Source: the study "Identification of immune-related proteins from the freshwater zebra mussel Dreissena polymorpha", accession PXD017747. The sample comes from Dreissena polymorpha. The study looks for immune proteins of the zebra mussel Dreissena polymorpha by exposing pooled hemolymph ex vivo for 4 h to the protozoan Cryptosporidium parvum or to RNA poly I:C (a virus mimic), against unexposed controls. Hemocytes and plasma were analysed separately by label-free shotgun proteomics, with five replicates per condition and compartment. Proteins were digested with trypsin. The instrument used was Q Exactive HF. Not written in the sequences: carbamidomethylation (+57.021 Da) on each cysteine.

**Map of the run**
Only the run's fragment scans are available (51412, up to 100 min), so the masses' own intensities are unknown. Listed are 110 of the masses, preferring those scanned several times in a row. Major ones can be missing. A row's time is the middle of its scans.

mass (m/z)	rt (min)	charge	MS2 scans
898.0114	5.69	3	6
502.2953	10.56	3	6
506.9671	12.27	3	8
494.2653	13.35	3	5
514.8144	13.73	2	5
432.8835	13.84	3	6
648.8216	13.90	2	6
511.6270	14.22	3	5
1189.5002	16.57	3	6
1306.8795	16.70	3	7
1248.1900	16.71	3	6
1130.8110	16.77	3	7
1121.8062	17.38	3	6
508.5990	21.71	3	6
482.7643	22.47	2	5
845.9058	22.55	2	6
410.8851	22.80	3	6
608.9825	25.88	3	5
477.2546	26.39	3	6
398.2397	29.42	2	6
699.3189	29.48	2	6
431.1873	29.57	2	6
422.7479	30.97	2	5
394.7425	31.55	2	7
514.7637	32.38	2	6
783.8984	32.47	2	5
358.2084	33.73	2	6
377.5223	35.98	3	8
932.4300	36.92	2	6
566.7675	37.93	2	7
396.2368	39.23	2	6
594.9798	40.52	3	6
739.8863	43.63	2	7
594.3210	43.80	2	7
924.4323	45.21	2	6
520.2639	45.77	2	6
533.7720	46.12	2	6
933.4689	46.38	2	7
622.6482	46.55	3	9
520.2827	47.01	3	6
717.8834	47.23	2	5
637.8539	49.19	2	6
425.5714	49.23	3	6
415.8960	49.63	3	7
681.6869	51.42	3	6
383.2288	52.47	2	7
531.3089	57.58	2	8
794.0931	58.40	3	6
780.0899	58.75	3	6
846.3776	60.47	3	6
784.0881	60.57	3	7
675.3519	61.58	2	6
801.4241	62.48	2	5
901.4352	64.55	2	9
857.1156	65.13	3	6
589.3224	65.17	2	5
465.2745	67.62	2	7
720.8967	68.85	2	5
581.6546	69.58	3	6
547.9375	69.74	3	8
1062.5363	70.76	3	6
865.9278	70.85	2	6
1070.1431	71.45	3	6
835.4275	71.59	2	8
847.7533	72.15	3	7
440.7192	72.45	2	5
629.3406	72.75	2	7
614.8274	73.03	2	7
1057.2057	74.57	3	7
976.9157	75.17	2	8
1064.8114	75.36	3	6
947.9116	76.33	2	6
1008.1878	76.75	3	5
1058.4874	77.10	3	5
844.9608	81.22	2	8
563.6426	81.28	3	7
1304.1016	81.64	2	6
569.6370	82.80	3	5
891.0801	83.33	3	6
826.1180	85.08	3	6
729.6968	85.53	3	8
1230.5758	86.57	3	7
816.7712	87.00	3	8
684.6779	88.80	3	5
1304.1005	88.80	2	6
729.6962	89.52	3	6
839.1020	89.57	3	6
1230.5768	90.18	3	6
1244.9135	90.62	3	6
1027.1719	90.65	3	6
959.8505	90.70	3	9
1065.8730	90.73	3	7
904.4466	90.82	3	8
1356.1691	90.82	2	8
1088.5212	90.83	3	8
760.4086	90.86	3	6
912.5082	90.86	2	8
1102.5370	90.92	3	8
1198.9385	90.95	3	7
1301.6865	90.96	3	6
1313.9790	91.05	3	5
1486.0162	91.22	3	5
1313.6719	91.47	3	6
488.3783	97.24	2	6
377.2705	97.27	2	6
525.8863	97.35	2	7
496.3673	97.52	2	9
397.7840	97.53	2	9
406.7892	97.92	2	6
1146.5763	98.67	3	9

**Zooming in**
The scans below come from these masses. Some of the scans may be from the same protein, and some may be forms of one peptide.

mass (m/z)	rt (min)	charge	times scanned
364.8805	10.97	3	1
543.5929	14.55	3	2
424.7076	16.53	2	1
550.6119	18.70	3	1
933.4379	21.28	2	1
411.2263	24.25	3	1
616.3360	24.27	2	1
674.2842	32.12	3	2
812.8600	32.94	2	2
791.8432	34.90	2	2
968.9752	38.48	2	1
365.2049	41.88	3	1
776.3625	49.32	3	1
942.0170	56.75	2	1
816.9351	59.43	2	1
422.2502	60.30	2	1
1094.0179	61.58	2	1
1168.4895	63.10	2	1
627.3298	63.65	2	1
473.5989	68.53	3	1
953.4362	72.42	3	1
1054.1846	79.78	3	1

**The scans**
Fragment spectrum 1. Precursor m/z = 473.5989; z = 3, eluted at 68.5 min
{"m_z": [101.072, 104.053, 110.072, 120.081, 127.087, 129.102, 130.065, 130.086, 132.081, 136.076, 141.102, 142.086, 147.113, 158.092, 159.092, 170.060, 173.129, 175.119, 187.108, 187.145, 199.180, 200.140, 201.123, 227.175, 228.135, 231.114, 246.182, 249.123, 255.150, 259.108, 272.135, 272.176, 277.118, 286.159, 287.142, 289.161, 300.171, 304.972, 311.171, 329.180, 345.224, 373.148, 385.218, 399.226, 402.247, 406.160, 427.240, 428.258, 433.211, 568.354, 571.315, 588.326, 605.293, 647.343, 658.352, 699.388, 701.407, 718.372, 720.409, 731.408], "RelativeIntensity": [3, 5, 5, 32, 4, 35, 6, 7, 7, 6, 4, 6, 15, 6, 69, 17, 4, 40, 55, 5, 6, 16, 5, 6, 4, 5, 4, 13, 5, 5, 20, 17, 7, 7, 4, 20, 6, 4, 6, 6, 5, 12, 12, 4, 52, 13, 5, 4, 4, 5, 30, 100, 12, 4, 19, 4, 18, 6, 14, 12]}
Candidate peptides:
* AKEFEIIWLNR | 99%
Protein: Caspase family p20 domain-containing protein (DPMN_035546, A0A9D4M9V7)
Peak annotations: y_4 = 588.33; imm(W) = 159.09; y_3 = 402.25; y_1 = 175.12; imm(F) = 120.08; y_2-NH3 = 272.14; y_2 = 289.16; y_5 = 701.41; int IW-CO = 272.18; b_2 = 200.14; int EF-CO = 249.12; int EFE = 406.16; b_5 = 605.29; y_3-NH3 = 385.22; int EF = 277.12; b_3-H2O = 311.17; b_6 = 718.37; y_1-NH3 = 158.09; b_3 = 329.18; int II-CO = 199.18; int II = 227.18; int IW = 300.17; int EF-H2O = 259.11; int LN = 228.14

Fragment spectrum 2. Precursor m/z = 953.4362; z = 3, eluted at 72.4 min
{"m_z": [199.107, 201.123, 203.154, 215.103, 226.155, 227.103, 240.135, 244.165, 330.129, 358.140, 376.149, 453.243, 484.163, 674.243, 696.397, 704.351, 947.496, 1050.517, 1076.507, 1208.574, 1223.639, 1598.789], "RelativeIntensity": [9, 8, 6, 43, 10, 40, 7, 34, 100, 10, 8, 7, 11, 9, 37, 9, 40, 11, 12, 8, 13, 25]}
Candidate peptides:
* DVDLPEMSNDGSPYDYIGGHPNLQPK | 90%
Protein: Uncharacterized protein (DPMN_094886, A0A9D4L5H9)
Peak annotations: b_3 = 330.13; b_2 = 215.10; int PE = 227.10; y_9 = 947.50; y_6 = 696.40; y_2 = 244.17; y_14 = 1598.79; y_11 = 1223.64; y_2-H2O = 226.16; int PEM = 358.14; int PE-CO = 199.11; int PEMSND = 674.24; int PYD = 376.15; int PNLQ = 453.24

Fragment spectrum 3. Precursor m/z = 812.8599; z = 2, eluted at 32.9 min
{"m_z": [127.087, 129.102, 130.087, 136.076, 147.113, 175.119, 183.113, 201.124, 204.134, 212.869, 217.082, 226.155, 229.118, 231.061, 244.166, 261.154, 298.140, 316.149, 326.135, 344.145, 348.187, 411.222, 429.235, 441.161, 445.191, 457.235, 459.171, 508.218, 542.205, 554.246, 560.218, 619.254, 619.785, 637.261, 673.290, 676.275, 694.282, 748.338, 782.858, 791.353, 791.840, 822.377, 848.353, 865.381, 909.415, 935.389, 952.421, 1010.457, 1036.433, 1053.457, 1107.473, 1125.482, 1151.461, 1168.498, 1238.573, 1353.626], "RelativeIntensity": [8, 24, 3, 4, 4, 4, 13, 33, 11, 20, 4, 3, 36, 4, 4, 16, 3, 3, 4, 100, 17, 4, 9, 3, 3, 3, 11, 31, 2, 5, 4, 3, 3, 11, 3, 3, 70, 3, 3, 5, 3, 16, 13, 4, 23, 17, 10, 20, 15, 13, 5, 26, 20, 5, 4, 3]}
Candidate peptides:
* LDDLDTSK[Carbamyl]GECSGGK | 90%
Protein: Superoxide dismutase copper/zinc binding domain-containing protein (DPMN_117744, A0A9D4JL19)
Peak annotations: b_3 = 344.15; y_7 = 694.28; b_2 = 229.12; a_2 = 201.12; y_5 = 508.22; y_1-H2O = 129.10; y_11-NH3 = 1151.46; y_4 = 348.19; y_9-NH3 = 935.39; y_3 = 261.15; y_10-NH3 = 1036.43; y_10 = 1053.46; y_8-NH3 = 848.35; y_2 = 204.13; y_6 = 637.26; int DDLD = 459.17; y_9 = 952.42; y_11 = 1168.50; b_5-H2O = 554.25; b_3-H2O = 326.14; int DD = 231.06; y_1 = 147.11; y_8 = 865.38; int DT = 217.08; int DLDT = 445.19; a_3 = 316.15; y_7-H2O = 676.28; y_1-NH3 = 130.09; y_6-H2O = 619.25

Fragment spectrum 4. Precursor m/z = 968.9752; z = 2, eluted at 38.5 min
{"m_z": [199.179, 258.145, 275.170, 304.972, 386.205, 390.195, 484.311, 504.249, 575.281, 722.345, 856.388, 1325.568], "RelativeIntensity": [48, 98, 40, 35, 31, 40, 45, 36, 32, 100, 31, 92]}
Candidate peptides:
* LLKEGAGCGETVFANDQK | 90%
Protein: Profilin (DPMN_138957, A0A9D4G4V5)
Peak annotations: y_6 = 722.35; y_2-NH3 = 258.15; y_12 = 1325.57; a_2 = 199.18; b_4 = 484.31; y_3 = 390.20; y_2 = 275.17; y_4 = 504.25; y_5 = 575.28

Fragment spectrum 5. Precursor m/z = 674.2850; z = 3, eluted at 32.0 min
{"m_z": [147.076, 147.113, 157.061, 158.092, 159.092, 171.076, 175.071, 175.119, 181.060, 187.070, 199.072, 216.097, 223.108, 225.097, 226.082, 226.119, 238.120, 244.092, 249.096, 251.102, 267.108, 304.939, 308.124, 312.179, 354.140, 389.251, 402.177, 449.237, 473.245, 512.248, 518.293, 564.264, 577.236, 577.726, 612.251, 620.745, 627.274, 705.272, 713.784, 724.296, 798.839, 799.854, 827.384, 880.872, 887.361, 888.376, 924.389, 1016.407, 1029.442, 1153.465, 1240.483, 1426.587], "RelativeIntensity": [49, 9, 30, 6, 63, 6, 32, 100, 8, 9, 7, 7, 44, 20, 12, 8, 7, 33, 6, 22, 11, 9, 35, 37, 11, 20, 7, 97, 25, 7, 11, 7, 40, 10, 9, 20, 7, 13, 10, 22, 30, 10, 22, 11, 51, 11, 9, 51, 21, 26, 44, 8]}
Candidate peptides:
* SSSYGLWSHEYCDHHR | 99%
Protein: Uncharacterized protein (DPMN_096577, A0A9D4R4L2)
Peak annotations: y_1 = 175.12; y_3 = 449.24; imm(W) = 159.09; y_7 = 1016.41; y_6 = 887.36; a_2 = 147.08; y_9 = 1240.48; int SY-CO = 223.11; y_8++ = 577.24; y_2 = 312.18; int SYG = 308.12; b_3-H2O = 244.09; b_2 = 175.07; b_2-H2O = 157.06; y_12++ = 798.84; y_8 = 1153.47; y_5 = 724.30; int SY = 251.10; int SH = 225.10; y_9++ = 620.75; y_10-NH3++ = 705.27; y_5-NH3++ = 354.14; int HE = 267.11; y_10++ = 713.78; y_10 = 1426.59; y_4 = 564.26; int HE-H2O = 249.10; y_1-NH3 = 158.09

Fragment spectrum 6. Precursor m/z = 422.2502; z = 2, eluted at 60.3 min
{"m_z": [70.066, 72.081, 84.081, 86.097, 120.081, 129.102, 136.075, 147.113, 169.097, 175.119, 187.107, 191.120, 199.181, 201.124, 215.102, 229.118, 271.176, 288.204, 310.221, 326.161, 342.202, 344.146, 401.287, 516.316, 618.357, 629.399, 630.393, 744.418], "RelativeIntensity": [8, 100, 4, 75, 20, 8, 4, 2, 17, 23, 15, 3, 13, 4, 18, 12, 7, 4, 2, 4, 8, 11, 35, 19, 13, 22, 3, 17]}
Candidate peptides:
* VDLDLIR | 99%
Protein: t-SNARE coiled-coil homology domain-containing protein (DPMN_160642, A0A9D4EN82)
Peak annotations: imm(V) = 72.08; imm(L/I) = 86.10; y_3 = 401.29; y_1 = 175.12; y_5 = 629.40; y_4 = 516.32; b_2 = 215.10; a_2 = 187.11; int DL = 229.12; int DLD = 344.15; int LDL = 342.20; y_2-NH3 = 271.18; int DL-CO = 201.12; y_2 = 288.20

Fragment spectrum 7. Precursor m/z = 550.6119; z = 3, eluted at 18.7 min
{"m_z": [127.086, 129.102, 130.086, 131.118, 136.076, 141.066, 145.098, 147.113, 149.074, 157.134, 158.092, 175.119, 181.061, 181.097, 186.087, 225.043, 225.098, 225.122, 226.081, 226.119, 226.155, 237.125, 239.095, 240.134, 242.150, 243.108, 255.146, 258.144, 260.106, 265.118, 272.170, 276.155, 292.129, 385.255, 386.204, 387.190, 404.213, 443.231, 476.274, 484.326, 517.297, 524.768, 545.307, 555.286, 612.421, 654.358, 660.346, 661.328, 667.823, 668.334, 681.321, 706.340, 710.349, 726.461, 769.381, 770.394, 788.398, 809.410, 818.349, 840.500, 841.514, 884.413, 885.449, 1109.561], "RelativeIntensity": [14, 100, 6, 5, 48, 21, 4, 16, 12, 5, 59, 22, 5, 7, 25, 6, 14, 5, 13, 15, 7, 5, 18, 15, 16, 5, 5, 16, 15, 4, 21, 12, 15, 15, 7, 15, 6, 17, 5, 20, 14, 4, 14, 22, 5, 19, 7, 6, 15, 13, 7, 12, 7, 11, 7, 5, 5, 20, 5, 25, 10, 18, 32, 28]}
Candidate peptides:
* NAIQNPKDDHLQEK | 99%
Protein: CYRIA/CYRIB Rac1 binding domain-containing protein (DPMN_083434, A0A9D3Y9B9)
Peak annotations: y_1-H2O = 129.10; a_2 = 158.09; y_9 = 1109.56; b_2 = 186.09; y_9++ = 555.29; y_5 = 654.36; y_7 = 884.41; y_1 = 147.11; y_2-H2O = 258.14; y_11-NH3++ = 667.82; y_3-NH3 = 387.19; y_4 = 517.30; y_2 = 276.16; y_3-H2O = 386.20; y_6 = 769.38; y_3 = 404.21; y_1-NH3 = 130.09

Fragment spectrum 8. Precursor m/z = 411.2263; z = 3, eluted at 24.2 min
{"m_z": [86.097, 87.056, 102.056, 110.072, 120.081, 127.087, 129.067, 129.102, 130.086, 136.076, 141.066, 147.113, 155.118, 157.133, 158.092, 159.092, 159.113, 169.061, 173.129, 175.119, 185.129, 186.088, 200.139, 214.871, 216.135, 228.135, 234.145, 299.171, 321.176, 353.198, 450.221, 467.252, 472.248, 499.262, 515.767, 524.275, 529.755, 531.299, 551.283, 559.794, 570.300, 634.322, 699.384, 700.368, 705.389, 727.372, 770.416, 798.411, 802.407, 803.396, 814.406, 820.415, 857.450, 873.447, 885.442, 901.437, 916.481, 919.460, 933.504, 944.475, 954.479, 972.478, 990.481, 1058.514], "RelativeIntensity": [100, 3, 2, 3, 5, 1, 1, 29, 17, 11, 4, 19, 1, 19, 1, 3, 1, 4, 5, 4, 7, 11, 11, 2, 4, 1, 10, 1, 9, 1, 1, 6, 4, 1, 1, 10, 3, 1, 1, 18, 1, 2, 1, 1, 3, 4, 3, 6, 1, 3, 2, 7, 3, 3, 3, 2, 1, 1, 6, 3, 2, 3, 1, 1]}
Candidate peptides:
* IANIDRVESSK | 99%
Protein: Caspase family p20 domain-containing protein (DPMN_035546, A0A9D4M9V7)
Peak annotations: imm(L/I) = 86.10; y_1-H2O = 129.10; y_1 = 147.11; a_2 = 157.13; y_10++ = 559.79; y_1-NH3 = 130.09; int NI-CO = 200.14; int AN = 186.09; y_9++ = 524.28; y_2 = 234.15; y_3 = 321.18; y_7 = 820.42; b_2 = 185.13; y_8++ = 467.25; y_8 = 933.50; y_2-H2O = 216.14; imm(N) = 87.06; y_7-NH3 = 803.40; y_6 = 705.39; imm(E) = 102.06; int NI = 228.14; int AN-CO = 158.09; y_6++ = 353.20; y_9-NH3++ = 515.77; y_8-NH3 = 916.48; b_3 = 299.17; int NIDR = 499.26; y_7-H2O = 802.41; y_10-NH3++ = 551.28; y_4 = 450.22

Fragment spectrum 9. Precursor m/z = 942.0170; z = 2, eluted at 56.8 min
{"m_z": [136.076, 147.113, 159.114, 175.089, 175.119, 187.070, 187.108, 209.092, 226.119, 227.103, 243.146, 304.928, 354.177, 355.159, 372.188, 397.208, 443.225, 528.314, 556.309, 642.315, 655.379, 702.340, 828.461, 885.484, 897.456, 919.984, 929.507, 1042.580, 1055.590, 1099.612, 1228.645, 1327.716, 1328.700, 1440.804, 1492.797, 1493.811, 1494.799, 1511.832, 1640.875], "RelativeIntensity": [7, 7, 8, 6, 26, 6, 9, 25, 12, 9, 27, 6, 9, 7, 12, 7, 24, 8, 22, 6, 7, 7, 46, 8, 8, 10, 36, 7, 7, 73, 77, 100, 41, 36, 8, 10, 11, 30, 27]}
Candidate peptides:
* NKEAIVEGLTPEQVISR | 99%
Protein: t-SNARE coiled-coil homology domain-containing protein (DPMN_160642, A0A9D4EN82)
Peak annotations: y_12 = 1327.72; y_11 = 1228.65; y_10 = 1099.61; y_7 = 828.46; y_8 = 929.51; y_13 = 1440.80; y_14 = 1511.83; y_15 = 1640.88; b_2 = 243.15; y_1 = 175.12; int PE-H2O = 209.09; b_4 = 443.23; b_5 = 556.31; b_2-NH3 = 226.12; b_3 = 372.19; y_14-NH3 = 1494.80; b_3-H2O = 354.18; int PE = 227.10; a_5 = 528.31; y_9 = 1042.58; b_6 = 655.38; b_3-NH3 = 355.16; int EG = 187.07

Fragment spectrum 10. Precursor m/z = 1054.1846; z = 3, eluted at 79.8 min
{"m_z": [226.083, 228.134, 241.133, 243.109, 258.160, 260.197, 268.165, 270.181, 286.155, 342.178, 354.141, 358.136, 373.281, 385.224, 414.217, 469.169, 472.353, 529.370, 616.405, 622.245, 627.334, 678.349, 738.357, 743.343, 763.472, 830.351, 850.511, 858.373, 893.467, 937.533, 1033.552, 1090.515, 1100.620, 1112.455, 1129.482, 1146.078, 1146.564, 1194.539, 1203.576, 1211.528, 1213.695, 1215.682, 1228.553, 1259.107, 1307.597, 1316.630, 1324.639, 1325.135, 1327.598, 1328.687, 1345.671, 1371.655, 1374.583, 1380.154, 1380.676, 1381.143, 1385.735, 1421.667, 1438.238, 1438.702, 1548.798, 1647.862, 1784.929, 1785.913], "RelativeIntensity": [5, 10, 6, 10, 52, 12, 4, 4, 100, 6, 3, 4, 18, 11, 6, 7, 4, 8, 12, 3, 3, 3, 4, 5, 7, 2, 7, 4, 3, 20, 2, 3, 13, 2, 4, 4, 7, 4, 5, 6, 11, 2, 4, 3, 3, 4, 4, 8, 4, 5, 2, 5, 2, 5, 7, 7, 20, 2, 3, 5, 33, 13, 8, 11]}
Candidate peptides:
* VWVQNQDYTNQHVYGDLYSSFSGVLLK | 99%
Protein: C1q domain-containing protein (DPMN_087545, A0A9D4KSK7)
Peak annotations: b_2 = 286.16; a_2 = 258.16; y_14 = 1548.80; y_13 = 1385.74; y_9 = 937.53; y_3 = 373.28; y_10 = 1100.62; y_15 = 1647.86; y_2 = 260.20; y_6 = 616.41; b_3 = 385.22; y_11 = 1213.70; int QN = 243.11; int VQ = 228.13; y_16 = 1784.93; y_5 = 529.37; y_23++ isotope = 1325.14; y_8 = 850.51; y_7 = 763.47; int WVQ = 414.22; int VQN = 342.18; y_21++ = 1203.58; y_24-NH3++ = 1380.15; y_12 = 1328.69; int NQD = 358.14; b_6-NH3 = 738.36; y_23++ = 1324.64; y_20++ = 1146.08; y_4 = 472.35; int GVL = 270.18; b_22-H2O++ = 1307.60; y_22-NH3++ = 1259.11; b_5 = 627.33

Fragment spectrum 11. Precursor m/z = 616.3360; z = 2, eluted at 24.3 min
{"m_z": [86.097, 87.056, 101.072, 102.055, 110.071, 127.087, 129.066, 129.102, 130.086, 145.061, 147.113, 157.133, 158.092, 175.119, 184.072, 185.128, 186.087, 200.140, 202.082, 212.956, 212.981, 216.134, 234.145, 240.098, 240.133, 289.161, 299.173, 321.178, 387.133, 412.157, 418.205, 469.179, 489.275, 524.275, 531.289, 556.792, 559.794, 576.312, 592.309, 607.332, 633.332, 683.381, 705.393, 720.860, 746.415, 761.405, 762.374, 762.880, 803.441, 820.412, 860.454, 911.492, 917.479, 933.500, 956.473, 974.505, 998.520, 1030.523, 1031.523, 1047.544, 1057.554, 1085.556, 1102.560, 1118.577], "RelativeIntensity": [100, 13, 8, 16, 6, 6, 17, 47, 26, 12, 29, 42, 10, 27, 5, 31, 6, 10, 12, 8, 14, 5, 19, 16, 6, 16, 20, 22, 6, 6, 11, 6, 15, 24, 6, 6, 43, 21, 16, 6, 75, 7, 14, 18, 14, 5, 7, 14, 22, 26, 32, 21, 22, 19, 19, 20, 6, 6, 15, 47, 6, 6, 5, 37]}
The same neutral mass as scan 8, at another charge and at about the same time. Recurring here: scan 8's y_1, y_2, y_3, y_6, y_7, y_8, y_9++ and y_10++.
Candidate peptides:
* IANIDRVESSK | 99%
Protein: Caspase family p20 domain-containing protein (DPMN_035546, A0A9D4M9V7)
Peak annotations: imm(L/I) = 86.10; y_9 = 1047.54; y_1-H2O = 129.10; y_10++ = 559.79; a_2 = 157.13; y_10 = 1118.58; b_2 = 185.13; y_1 = 147.11; y_7 = 820.41; y_1-NH3 = 130.09; y_9++ = 524.28; y_3 = 321.18; b_8 = 911.49; b_3 = 299.17; y_2 = 234.15; y_8 = 933.50; imm(E) = 102.06; y_6 = 705.39; imm(N) = 87.06; int AN-CO = 158.09; b_6 = 683.38; b_10 = 1085.56; y_9-NH3 = 1030.52; int AN = 186.09; b_9 = 998.52; p-H2O++ = 607.33; y_2-H2O = 216.13

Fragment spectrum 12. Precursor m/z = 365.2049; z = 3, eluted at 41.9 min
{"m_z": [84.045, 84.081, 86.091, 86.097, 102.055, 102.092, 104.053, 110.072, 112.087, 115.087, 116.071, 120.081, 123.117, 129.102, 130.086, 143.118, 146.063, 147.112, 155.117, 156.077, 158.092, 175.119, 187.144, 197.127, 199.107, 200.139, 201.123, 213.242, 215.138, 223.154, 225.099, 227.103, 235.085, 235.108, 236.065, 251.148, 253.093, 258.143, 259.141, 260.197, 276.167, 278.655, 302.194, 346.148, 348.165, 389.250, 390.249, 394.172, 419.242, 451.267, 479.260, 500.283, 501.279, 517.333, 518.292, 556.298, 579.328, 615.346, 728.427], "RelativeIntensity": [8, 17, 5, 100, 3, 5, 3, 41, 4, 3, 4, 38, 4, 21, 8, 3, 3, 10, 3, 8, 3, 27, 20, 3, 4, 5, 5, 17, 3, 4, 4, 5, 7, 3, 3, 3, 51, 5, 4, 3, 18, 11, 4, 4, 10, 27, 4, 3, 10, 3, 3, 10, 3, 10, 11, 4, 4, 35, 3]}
Candidate peptides:
* LDHIPELTR | 99%
Protein: Uncharacterized protein (DPMN_094886, A0A9D4L5H9)
Peak annotations: imm(L/I) = 86.10; int DH = 253.09; imm(H) = 110.07; y_5 = 615.35; y_3 = 389.25; y_1 = 175.12; int LT-CO = 187.14; y_2 = 276.17; y_4 = 518.29; b_3-H2O = 348.17; y_4-H2O = 500.28; imm(E-H2O) = 84.05; int PE = 227.10; a_2 = 201.12; int HI-CO = 223.15; imm(R-NH3) = 112.09; y_2-NH3 = 259.14; int PE-CO = 199.11; int DH-CO = 225.10; y_1-NH3 = 158.09; y_6 = 728.43; int LT = 215.14; a_4 = 451.27; imm(E) = 102.06; b_4 = 479.26; int LT-H2O = 197.13; int HI = 251.15

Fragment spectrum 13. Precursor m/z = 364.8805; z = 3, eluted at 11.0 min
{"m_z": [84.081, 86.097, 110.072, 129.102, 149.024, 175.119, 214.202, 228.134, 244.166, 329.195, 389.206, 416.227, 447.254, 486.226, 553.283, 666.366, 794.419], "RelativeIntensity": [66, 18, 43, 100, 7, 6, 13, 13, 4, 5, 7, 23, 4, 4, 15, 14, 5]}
Candidate peptides:
* AKVQLHSGPR | 99%
Protein: Uncharacterized protein (DPMN_094886, A0A9D4L5H9)
Peak annotations: imm(K-NH3) = 84.08; imm(H) = 110.07; y_4 = 416.23; imm(L/I) = 86.10; y_5 = 553.28; y_6 = 666.37; int VQ = 228.13; y_7-NH3++ = 389.21; y_1 = 175.12; y_3 = 329.20; y_7 = 794.42; y_8++ = 447.25

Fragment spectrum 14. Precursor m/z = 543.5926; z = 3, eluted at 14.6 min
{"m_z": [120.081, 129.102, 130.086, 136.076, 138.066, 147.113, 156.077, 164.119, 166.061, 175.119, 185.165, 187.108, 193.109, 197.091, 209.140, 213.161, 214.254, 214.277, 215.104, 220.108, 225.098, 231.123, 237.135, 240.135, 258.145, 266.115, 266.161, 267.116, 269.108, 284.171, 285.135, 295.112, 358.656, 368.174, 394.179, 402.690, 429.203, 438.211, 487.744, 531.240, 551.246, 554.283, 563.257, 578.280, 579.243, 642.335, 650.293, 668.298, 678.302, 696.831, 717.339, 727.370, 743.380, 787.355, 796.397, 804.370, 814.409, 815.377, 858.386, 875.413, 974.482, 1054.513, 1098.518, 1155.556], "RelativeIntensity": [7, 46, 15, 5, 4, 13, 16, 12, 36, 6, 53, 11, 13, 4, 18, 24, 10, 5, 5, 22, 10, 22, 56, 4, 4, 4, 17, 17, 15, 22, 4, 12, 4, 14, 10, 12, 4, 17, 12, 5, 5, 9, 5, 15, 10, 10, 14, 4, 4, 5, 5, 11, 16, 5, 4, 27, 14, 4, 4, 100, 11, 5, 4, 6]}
Candidate peptides:
* VHMYFHSGEEKHK | 99%
Protein: Superoxide dismutase copper/zinc binding domain-containing protein (DPMN_117744, A0A9D4JL19)
Peak annotations: b_2 = 237.14; y_1-H2O = 129.10; y_2 = 284.17; a_2 = 209.14; y_2-H2O = 266.16; y_1-NH3 = 130.09; b_3 = 368.17; y_7 = 814.41; y_1 = 147.11; y_6 = 727.37; int HMYF = 579.24; imm(F) = 120.08; imm(Y) = 136.08; b_4 = 531.24; y_11++ = 696.83; b_6 = 815.38; y_7-H2O = 796.40; b_5 = 678.30; y_9 = 1098.52
Further peaks fit a co-eluting peptide: IVASYNHQR [z=2] - y_1 = 175.12; b_2 = 213.16; y_4 = 554.28; y_5 = 717.34; y_7 = 875.41; y_8 = 974.48

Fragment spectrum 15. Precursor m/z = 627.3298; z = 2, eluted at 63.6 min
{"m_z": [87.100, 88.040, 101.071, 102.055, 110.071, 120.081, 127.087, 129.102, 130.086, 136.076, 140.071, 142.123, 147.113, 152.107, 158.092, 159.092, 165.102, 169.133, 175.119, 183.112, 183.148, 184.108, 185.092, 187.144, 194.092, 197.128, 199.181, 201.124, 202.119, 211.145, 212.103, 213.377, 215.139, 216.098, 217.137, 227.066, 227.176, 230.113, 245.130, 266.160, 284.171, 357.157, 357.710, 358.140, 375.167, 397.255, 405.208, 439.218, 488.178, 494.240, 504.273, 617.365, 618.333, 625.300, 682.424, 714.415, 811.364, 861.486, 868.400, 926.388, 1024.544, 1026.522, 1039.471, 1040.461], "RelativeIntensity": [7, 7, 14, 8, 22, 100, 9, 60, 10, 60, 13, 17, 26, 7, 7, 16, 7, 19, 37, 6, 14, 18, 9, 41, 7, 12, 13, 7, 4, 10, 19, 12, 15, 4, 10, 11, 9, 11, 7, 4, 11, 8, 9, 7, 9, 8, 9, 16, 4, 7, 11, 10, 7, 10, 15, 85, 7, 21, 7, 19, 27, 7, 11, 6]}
Candidate peptides:
* QTYFPLVTER | 99%
Protein: Autophagy protein 5 (DPMN_044752, A0A9D4D4Z3)
Peak annotations: imm(F) = 120.08; y_6 = 714.42; imm(Y) = 136.08; y_1 = 175.12; y_8 = 1024.54; y_7 = 861.49; b_2-H2O = 212.10; a_1 = 101.07; int PL-CO = 183.15; y_4 = 504.27; b_2 = 230.11; y_5 = 617.37; int PL = 211.15; b_3-H2O = 375.17; y_3 = 405.21; y_6++ = 357.71; imm(E) = 102.06; int FP = 245.13; p-H2O++ = 618.33; int VT = 201.12; y_1-NH3 = 158.09; int VT-H2O = 183.11; a_2 = 202.12
Further peaks fit a co-eluting peptide: LTIDDAWYEK [z=2] - y_1 = 147.11; b_2 = 215.14; y_3 = 439.22; y_4 = 625.30; y_6 = 811.36; y_7 = 926.39; y_8 = 1039.47

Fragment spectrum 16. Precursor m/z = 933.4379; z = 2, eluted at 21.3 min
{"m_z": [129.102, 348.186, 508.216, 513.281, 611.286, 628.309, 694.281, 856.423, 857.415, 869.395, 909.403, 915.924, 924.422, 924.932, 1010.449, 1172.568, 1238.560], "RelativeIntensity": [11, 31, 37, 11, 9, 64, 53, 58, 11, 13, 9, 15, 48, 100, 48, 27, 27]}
Compared with scan 3, the neutral mass is about 241.16 Da heavier. Recurring here: that scan's y_4, y_5 and y_7.
Candidate peptides:
* QRLDDLDTSKGECSGGK | 99%
Protein: Superoxide dismutase copper/zinc binding domain-containing protein (DPMN_117744, A0A9D4JL19)
Peak annotations: p-NH3++ = 924.93; b_5 = 628.31; b_7 = 856.42; y_7 = 694.28; y_10 = 1010.45; p-H2O++ = 924.42; y_5 = 508.22; y_4 = 348.19; y_12 = 1238.56; b_10 = 1172.57; y_16++ = 869.40; b_4 = 513.28; y_1-H2O = 129.10; y_9 = 909.40; b_5-NH3 = 611.29

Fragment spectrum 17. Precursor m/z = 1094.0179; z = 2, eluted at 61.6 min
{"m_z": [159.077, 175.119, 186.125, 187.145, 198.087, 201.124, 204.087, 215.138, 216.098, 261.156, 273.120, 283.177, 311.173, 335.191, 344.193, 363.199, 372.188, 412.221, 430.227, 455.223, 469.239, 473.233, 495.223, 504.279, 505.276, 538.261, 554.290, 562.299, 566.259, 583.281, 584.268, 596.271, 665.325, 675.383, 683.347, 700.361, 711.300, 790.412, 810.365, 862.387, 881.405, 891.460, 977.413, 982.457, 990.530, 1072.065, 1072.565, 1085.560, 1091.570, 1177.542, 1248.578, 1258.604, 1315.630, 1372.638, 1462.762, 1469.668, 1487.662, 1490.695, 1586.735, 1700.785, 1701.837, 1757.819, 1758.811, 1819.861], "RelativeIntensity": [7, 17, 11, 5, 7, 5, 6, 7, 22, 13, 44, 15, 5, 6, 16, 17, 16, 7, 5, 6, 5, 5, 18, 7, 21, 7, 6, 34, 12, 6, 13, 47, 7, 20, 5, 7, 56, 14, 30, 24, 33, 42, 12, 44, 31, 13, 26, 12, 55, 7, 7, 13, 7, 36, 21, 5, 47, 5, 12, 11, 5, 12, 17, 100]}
Candidate peptides:
* GGTLTGNVDGGYLTAVDTCTSK | 99%
Protein: Uncharacterized protein (DPMN_094886, A0A9D4L5H9)
Peak annotations: y_6 = 711.30; y_5 = 596.27; y_14 = 1487.66; y_9 = 982.46; int TGN = 273.12; y_13 = 1372.64; y_8 = 881.41; y_7 = 810.37; b_3 = 216.10; y_4 = 495.22; y_17 isotope = 1758.81; int TGNV = 372.19; y_11 = 1258.60; b_7-NH3 = 584.27; y_15 = 1586.74; y_17 = 1757.82; y_16 = 1700.79; b_8 = 700.36; b_3-H2O = 198.09; b_5-H2O = 412.22; y_12 = 1315.63; b_7-H2O = 583.28; y_3 = 335.19; b_5 = 430.23; y_14-H2O = 1469.67; b_6-H2O = 469.24; b_4-H2O = 311.17; b_8-NH3 = 683.35

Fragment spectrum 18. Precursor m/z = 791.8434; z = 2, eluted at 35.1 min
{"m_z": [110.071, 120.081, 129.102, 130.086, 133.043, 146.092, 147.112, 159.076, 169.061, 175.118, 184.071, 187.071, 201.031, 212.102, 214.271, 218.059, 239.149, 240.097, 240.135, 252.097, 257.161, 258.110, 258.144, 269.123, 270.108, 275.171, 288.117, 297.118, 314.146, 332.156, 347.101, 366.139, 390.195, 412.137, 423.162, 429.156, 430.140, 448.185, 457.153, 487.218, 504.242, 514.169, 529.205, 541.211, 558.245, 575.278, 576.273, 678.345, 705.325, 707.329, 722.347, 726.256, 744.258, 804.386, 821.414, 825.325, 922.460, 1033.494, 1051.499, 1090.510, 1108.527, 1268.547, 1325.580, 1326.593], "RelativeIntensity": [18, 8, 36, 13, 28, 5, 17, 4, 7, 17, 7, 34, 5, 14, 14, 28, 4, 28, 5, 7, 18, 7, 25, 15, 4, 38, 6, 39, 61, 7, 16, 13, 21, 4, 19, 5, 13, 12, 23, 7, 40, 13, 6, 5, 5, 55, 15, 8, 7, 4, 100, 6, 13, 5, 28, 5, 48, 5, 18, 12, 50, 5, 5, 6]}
Relative to scan 4, the neutral mass is about 354.26 Da lighter. The peaks in common include scan 4's y_2, y_3, y_4, y_5, y_6 and y_12.
Candidate peptides:
* EGAGCGETVFANDQK | 99%
Protein: Profilin (DPMN_138957, A0A9D4G4V5)
Peak annotations: y_6 = 722.35; y_5 = 575.28; y_10 = 1108.53; y_8 = 922.46; y_4 = 504.24; b_4-H2O = 297.12; y_2 = 275.17; y_1-H2O = 129.10; b_2 = 187.07; y_7 = 821.41; b_3-H2O = 240.10; imm(C(cam)) = 133.04; int GC = 218.06; y_2-NH3 = 258.14; b_5-H2O = 457.15; y_3 = 390.20; y_2-H2O = 257.16; y_9 = 1051.50; y_1 = 147.11; int CGE = 347.10; y_1-NH3 = 130.09; b_8-H2O = 744.26; b_6-H2O = 514.17; int FAND = 448.19; y_10-H2O = 1090.51; imm(F) = 120.08; b_2-H2O = 169.06; y_4-NH3 = 487.22; y_6-NH3 = 705.33; b_3 = 258.11; y_12 isotope = 1326.59; int GET = 288.12; y_12 = 1325.58; y_11 = 1268.55; y_5-NH3 = 558.25; y_9-H2O = 1033.49; y_7-NH3 = 804.39; int GET-H2O = 270.11; a_2 = 159.08

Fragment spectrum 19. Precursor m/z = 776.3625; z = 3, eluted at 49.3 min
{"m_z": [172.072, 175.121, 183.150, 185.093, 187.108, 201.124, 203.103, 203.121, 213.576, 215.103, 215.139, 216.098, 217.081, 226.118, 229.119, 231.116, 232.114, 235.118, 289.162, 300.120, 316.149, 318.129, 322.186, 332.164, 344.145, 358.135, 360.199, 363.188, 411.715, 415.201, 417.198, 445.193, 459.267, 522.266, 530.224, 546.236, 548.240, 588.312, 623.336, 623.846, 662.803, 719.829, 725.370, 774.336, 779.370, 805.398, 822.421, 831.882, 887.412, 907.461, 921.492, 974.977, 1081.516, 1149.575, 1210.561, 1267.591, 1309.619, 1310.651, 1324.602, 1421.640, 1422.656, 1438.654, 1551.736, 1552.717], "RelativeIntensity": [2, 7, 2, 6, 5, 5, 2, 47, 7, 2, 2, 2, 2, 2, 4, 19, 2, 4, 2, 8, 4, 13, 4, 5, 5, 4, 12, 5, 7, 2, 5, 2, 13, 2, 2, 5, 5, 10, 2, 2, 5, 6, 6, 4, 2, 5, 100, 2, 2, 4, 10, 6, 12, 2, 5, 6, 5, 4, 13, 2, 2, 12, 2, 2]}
Candidate peptides:
* MVTTDVELNGGECVPHEVANR | 99%
Protein: CYRIA/CYRIB Rac1 binding domain-containing protein (DPMN_083434, A0A9D3Y9B9)
Peak annotations: y_7 = 822.42; a_2 = 203.12; b_2 = 231.12; y_12 = 1324.60; int TTD = 318.13; y_4 = 459.27; y_3 = 360.20; y_13 = 1438.65; y_9 = 1081.52; y_5 = 588.31; y_8 = 921.49; int TTD-H2O = 300.12; y_7++ = 411.72; y_1 = 175.12; int TT-H2O = 185.09; y_11 = 1267.59; y_6 = 725.37; y_13++ = 719.83; y_7-NH3 = 805.40; b_3 = 332.16; y_6++ = 363.19; y_10 = 1210.56; int VTTD = 417.20; int DV-CO = 187.11; int DVE = 344.15; y_12++ = 662.80; int VT = 201.12; b_5 = 548.24; int PH = 235.12; int VE = 229.12; int TDV = 316.15; int NGGE = 358.14; y_2 = 289.16; b_5-H2O = 530.22; int TT = 203.10; y_14 = 1551.74; int DV = 215.10; int NG = 172.07; int TDVE = 445.19; int TD = 217.08; y_15-H2O++ = 831.88; b_4-H2O = 415.20

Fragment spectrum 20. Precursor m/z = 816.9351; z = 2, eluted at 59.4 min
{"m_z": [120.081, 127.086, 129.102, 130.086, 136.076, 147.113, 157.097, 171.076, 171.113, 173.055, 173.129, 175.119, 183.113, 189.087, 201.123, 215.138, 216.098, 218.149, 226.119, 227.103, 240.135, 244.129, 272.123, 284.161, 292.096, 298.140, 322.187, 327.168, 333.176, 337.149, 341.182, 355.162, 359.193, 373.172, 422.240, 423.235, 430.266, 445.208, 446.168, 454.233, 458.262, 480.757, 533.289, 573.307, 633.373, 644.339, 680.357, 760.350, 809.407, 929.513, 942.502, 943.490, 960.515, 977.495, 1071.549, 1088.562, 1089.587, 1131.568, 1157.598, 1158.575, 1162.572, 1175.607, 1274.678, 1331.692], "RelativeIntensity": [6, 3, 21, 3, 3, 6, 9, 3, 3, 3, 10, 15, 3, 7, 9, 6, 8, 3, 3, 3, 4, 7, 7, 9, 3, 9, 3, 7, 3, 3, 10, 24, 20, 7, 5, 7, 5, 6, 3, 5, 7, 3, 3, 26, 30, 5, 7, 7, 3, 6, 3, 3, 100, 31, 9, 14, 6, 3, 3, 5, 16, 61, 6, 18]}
Candidate peptides:
* STIGVSQPTEPITFR | 99%
Protein: Uncharacterized protein (DPMN_094886, A0A9D4L5H9)
Peak annotations: y_8 = 960.52; y_10 = 1175.61; y_5 = 633.37; int GV-CO = 129.10; b_4 = 359.19; y_12 = 1331.69; y_1 = 175.12; y_9 = 1088.56; b_4-H2O = 341.18; b_3-H2O = 284.16; int GV = 157.10; y_9-NH3 = 1071.55; int SQ = 216.10; b_5 = 458.26; int QPT = 327.17; y_3 = 423.24; int GVS = 244.13; b_2 = 189.09; imm(F) = 120.08; int TI = 215.14; y_11 = 1274.68; a_5 = 430.27; y_10-NH3 = 1158.58; int QP = 226.12; y_8-NH3 = 943.49; int IG = 171.11; y_8++ = 480.76; int EP = 227.10; b_2-H2O = 171.08; y_2 = 322.19; y_8-H2O = 942.50; y_10-H2O = 1157.60

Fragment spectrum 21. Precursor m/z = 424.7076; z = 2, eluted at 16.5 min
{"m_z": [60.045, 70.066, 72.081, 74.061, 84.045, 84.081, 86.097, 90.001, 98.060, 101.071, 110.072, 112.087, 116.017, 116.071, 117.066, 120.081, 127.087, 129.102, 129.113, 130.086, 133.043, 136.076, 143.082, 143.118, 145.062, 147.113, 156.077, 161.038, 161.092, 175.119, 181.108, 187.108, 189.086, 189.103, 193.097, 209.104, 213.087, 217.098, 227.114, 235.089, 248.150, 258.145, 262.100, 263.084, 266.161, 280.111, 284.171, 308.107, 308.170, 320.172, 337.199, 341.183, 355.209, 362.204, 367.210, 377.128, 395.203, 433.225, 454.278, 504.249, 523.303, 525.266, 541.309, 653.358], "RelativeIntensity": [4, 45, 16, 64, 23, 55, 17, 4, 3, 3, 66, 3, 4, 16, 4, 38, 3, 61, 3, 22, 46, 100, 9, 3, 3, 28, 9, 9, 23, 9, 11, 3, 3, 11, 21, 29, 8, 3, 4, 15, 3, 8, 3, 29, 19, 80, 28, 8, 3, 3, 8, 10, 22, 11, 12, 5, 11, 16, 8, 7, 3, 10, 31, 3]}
Candidate peptides:
* CFSVAHK | 99%
Protein: Caspase family p20 domain-containing protein (DPMN_035546, A0A9D4M9V7)
Peak annotations: a_2 = 280.11; imm(H) = 110.07; y_1-H2O = 129.10; imm(K-NH3) = 84.08; a_1 = 133.04; imm(F) = 120.08; y_5 = 541.31; y_2 = 284.17; y_1 = 147.11; y_3 = 355.21; y_1-NH3 = 130.09; y_2-H2O = 266.16; imm(V) = 72.08; int SVAH = 395.20; b_2 = 308.11; y_4 = 454.28; int SVA = 258.15; y_3-H2O = 337.20; b_3-H2O = 377.13; imm(S) = 60.05; y_5-H2O = 523.30; int VAH = 308.17

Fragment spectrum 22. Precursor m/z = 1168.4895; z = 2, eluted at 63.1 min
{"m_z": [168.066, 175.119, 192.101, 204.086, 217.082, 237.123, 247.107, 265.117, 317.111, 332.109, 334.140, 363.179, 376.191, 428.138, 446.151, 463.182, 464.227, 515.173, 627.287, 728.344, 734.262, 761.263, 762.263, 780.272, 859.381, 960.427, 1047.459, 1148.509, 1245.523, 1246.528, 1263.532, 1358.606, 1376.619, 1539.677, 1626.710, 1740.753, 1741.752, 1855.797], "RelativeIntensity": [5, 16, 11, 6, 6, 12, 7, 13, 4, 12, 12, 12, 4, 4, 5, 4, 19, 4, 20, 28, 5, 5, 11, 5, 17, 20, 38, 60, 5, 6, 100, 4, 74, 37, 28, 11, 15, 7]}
Candidate peptides:
* YTSEDNSYIDTSTMTYTGMR | 99%
Protein: Uncharacterized protein (DPMN_094886, A0A9D4L5H9)
Peak annotations: y_11 = 1263.53; y_12 = 1376.62; y_10 = 1148.51; y_9 = 1047.46; y_13 = 1539.68; y_14 = 1626.71; y_6 = 728.34; y_5 = 627.29; y_8 = 960.43; y_4 = 464.23; y_7 = 859.38; y_1 = 175.12; y_15 isotope = 1741.75; b_2 = 265.12; int SED = 332.11; y_3 = 363.18; a_2 = 237.12; b_3-H2O = 334.14; y_15 = 1740.75; y_16 = 1855.80; b_2-H2O = 247.11; int SE = 217.08; y_11-H2O isotope = 1246.53; int SEDN = 446.15; y_11-H2O = 1245.52; b_7-NH3 = 780.27; int DNS = 317.11; y_12-H2O = 1358.61; b_4-H2O = 463.18

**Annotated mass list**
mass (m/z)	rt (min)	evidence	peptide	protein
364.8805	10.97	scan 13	AKVQLHSGPR	Uncharacterized protein (A0A9D4L5H9)
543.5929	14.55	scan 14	VHMYFHSGEEKHK	Superoxide dismutase copper/zinc binding domain-containing protein (A0A9D4JL19)
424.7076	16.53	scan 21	CFSVAHK	Caspase family p20 domain-containing protein (A0A9D4M9V7)
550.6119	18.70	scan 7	NAIQNPKDDHLQEK	CYRIA/CYRIB Rac1 binding domain-containing protein (A0A9D3Y9B9)
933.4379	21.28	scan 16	QRLDDLDTSKGECSGGK	Superoxide dismutase copper/zinc binding domain-containing protein (A0A9D4JL19)
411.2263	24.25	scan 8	IANIDRVESSK	Caspase family p20 domain-containing protein (A0A9D4M9V7)
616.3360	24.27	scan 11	IANIDRVESSK	Caspase family p20 domain-containing protein (A0A9D4M9V7)
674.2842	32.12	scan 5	SSSYGLWSHEYCDHHR	Uncharacterized protein (A0A9D4R4L2)
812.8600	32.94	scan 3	LDDLDTSK[Carbamyl]GECSGGK	Superoxide dismutase copper/zinc binding domain-containing protein (A0A9D4JL19)
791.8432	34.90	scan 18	EGAGCGETVFANDQK	Profilin (A0A9D4G4V5)
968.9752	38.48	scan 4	LLKEGAGCGETVFANDQK	Profilin (A0A9D4G4V5)
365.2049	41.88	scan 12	LDHIPELTR	Uncharacterized protein (A0A9D4L5H9)
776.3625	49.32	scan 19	MVTTDVELNGGECVPHEVANR	CYRIA/CYRIB Rac1 binding domain-containing protein (A0A9D3Y9B9)
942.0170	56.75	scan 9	NKEAIVEGLTPEQVISR	t-SNARE coiled-coil homology domain-containing protein (A0A9D4EN82)
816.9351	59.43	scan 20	STIGVSQPTEPITFR	Uncharacterized protein (A0A9D4L5H9)
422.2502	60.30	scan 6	VDLDLIR	t-SNARE coiled-coil homology domain-containing protein (A0A9D4EN82)
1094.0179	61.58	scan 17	GGTLTGNVDGGYLTAVDTCTSK	Uncharacterized protein (A0A9D4L5H9)
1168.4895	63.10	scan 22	YTSEDNSYIDTSTMTYTGMR	Uncharacterized protein (A0A9D4L5H9)
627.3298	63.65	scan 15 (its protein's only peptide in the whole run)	QTYFPLVTER	Autophagy protein 5 (A0A9D4D4Z3) (rests on one peptide)
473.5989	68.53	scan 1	AKEFEIIWLNR	Caspase family p20 domain-containing protein (A0A9D4M9V7)
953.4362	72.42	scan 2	DVDLPEMSNDGSPYDYIGGHPNLQPK	Uncharacterized protein (A0A9D4L5H9)
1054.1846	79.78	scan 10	VWVQNQDYTNQHVYGDLYSSFSGVLLK	C1q domain-containing protein (A0A9D4KSK7)

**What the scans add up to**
- Scans 1, 8, 11 and 21: 3 peptides of Caspase family p20 domain-containing protein (DPMN_035546, A0A9D4M9V7). These scans cover residues 200-210, 217-227 and 321-327 of its 363 residues.
- Scans 2, 12, 13, 17, 20 and 22: 6 peptides of Uncharacterized protein (DPMN_094886, A0A9D4L5H9). These scans cover residues 302-321, 435-449, 504-513, 544-578 and 589-610 of its 616 residues.
- Scans 3, 14 and 16: 3 peptides of Superoxide dismutase copper/zinc binding domain-containing protein (DPMN_117744, A0A9D4JL19). These scans cover residues 61-90 of its 268 residues.
- Scans 4 and 18: 2 peptides of Profilin (DPMN_138957, A0A9D4G4V5). These scans cover residues 51-68 of its 130 residues.
- Scans 6 and 9: 2 peptides of t-SNARE coiled-coil homology domain-containing protein (DPMN_160642, A0A9D4EN82). These scans cover residues 19-35 and 167-173 of its 267 residues.
- Scans 7 and 19: 2 peptides of CYRIA/CYRIB Rac1 binding domain-containing protein (DPMN_083434, A0A9D3Y9B9). These scans cover residues 67-80 and 170-190 of its 330 residues.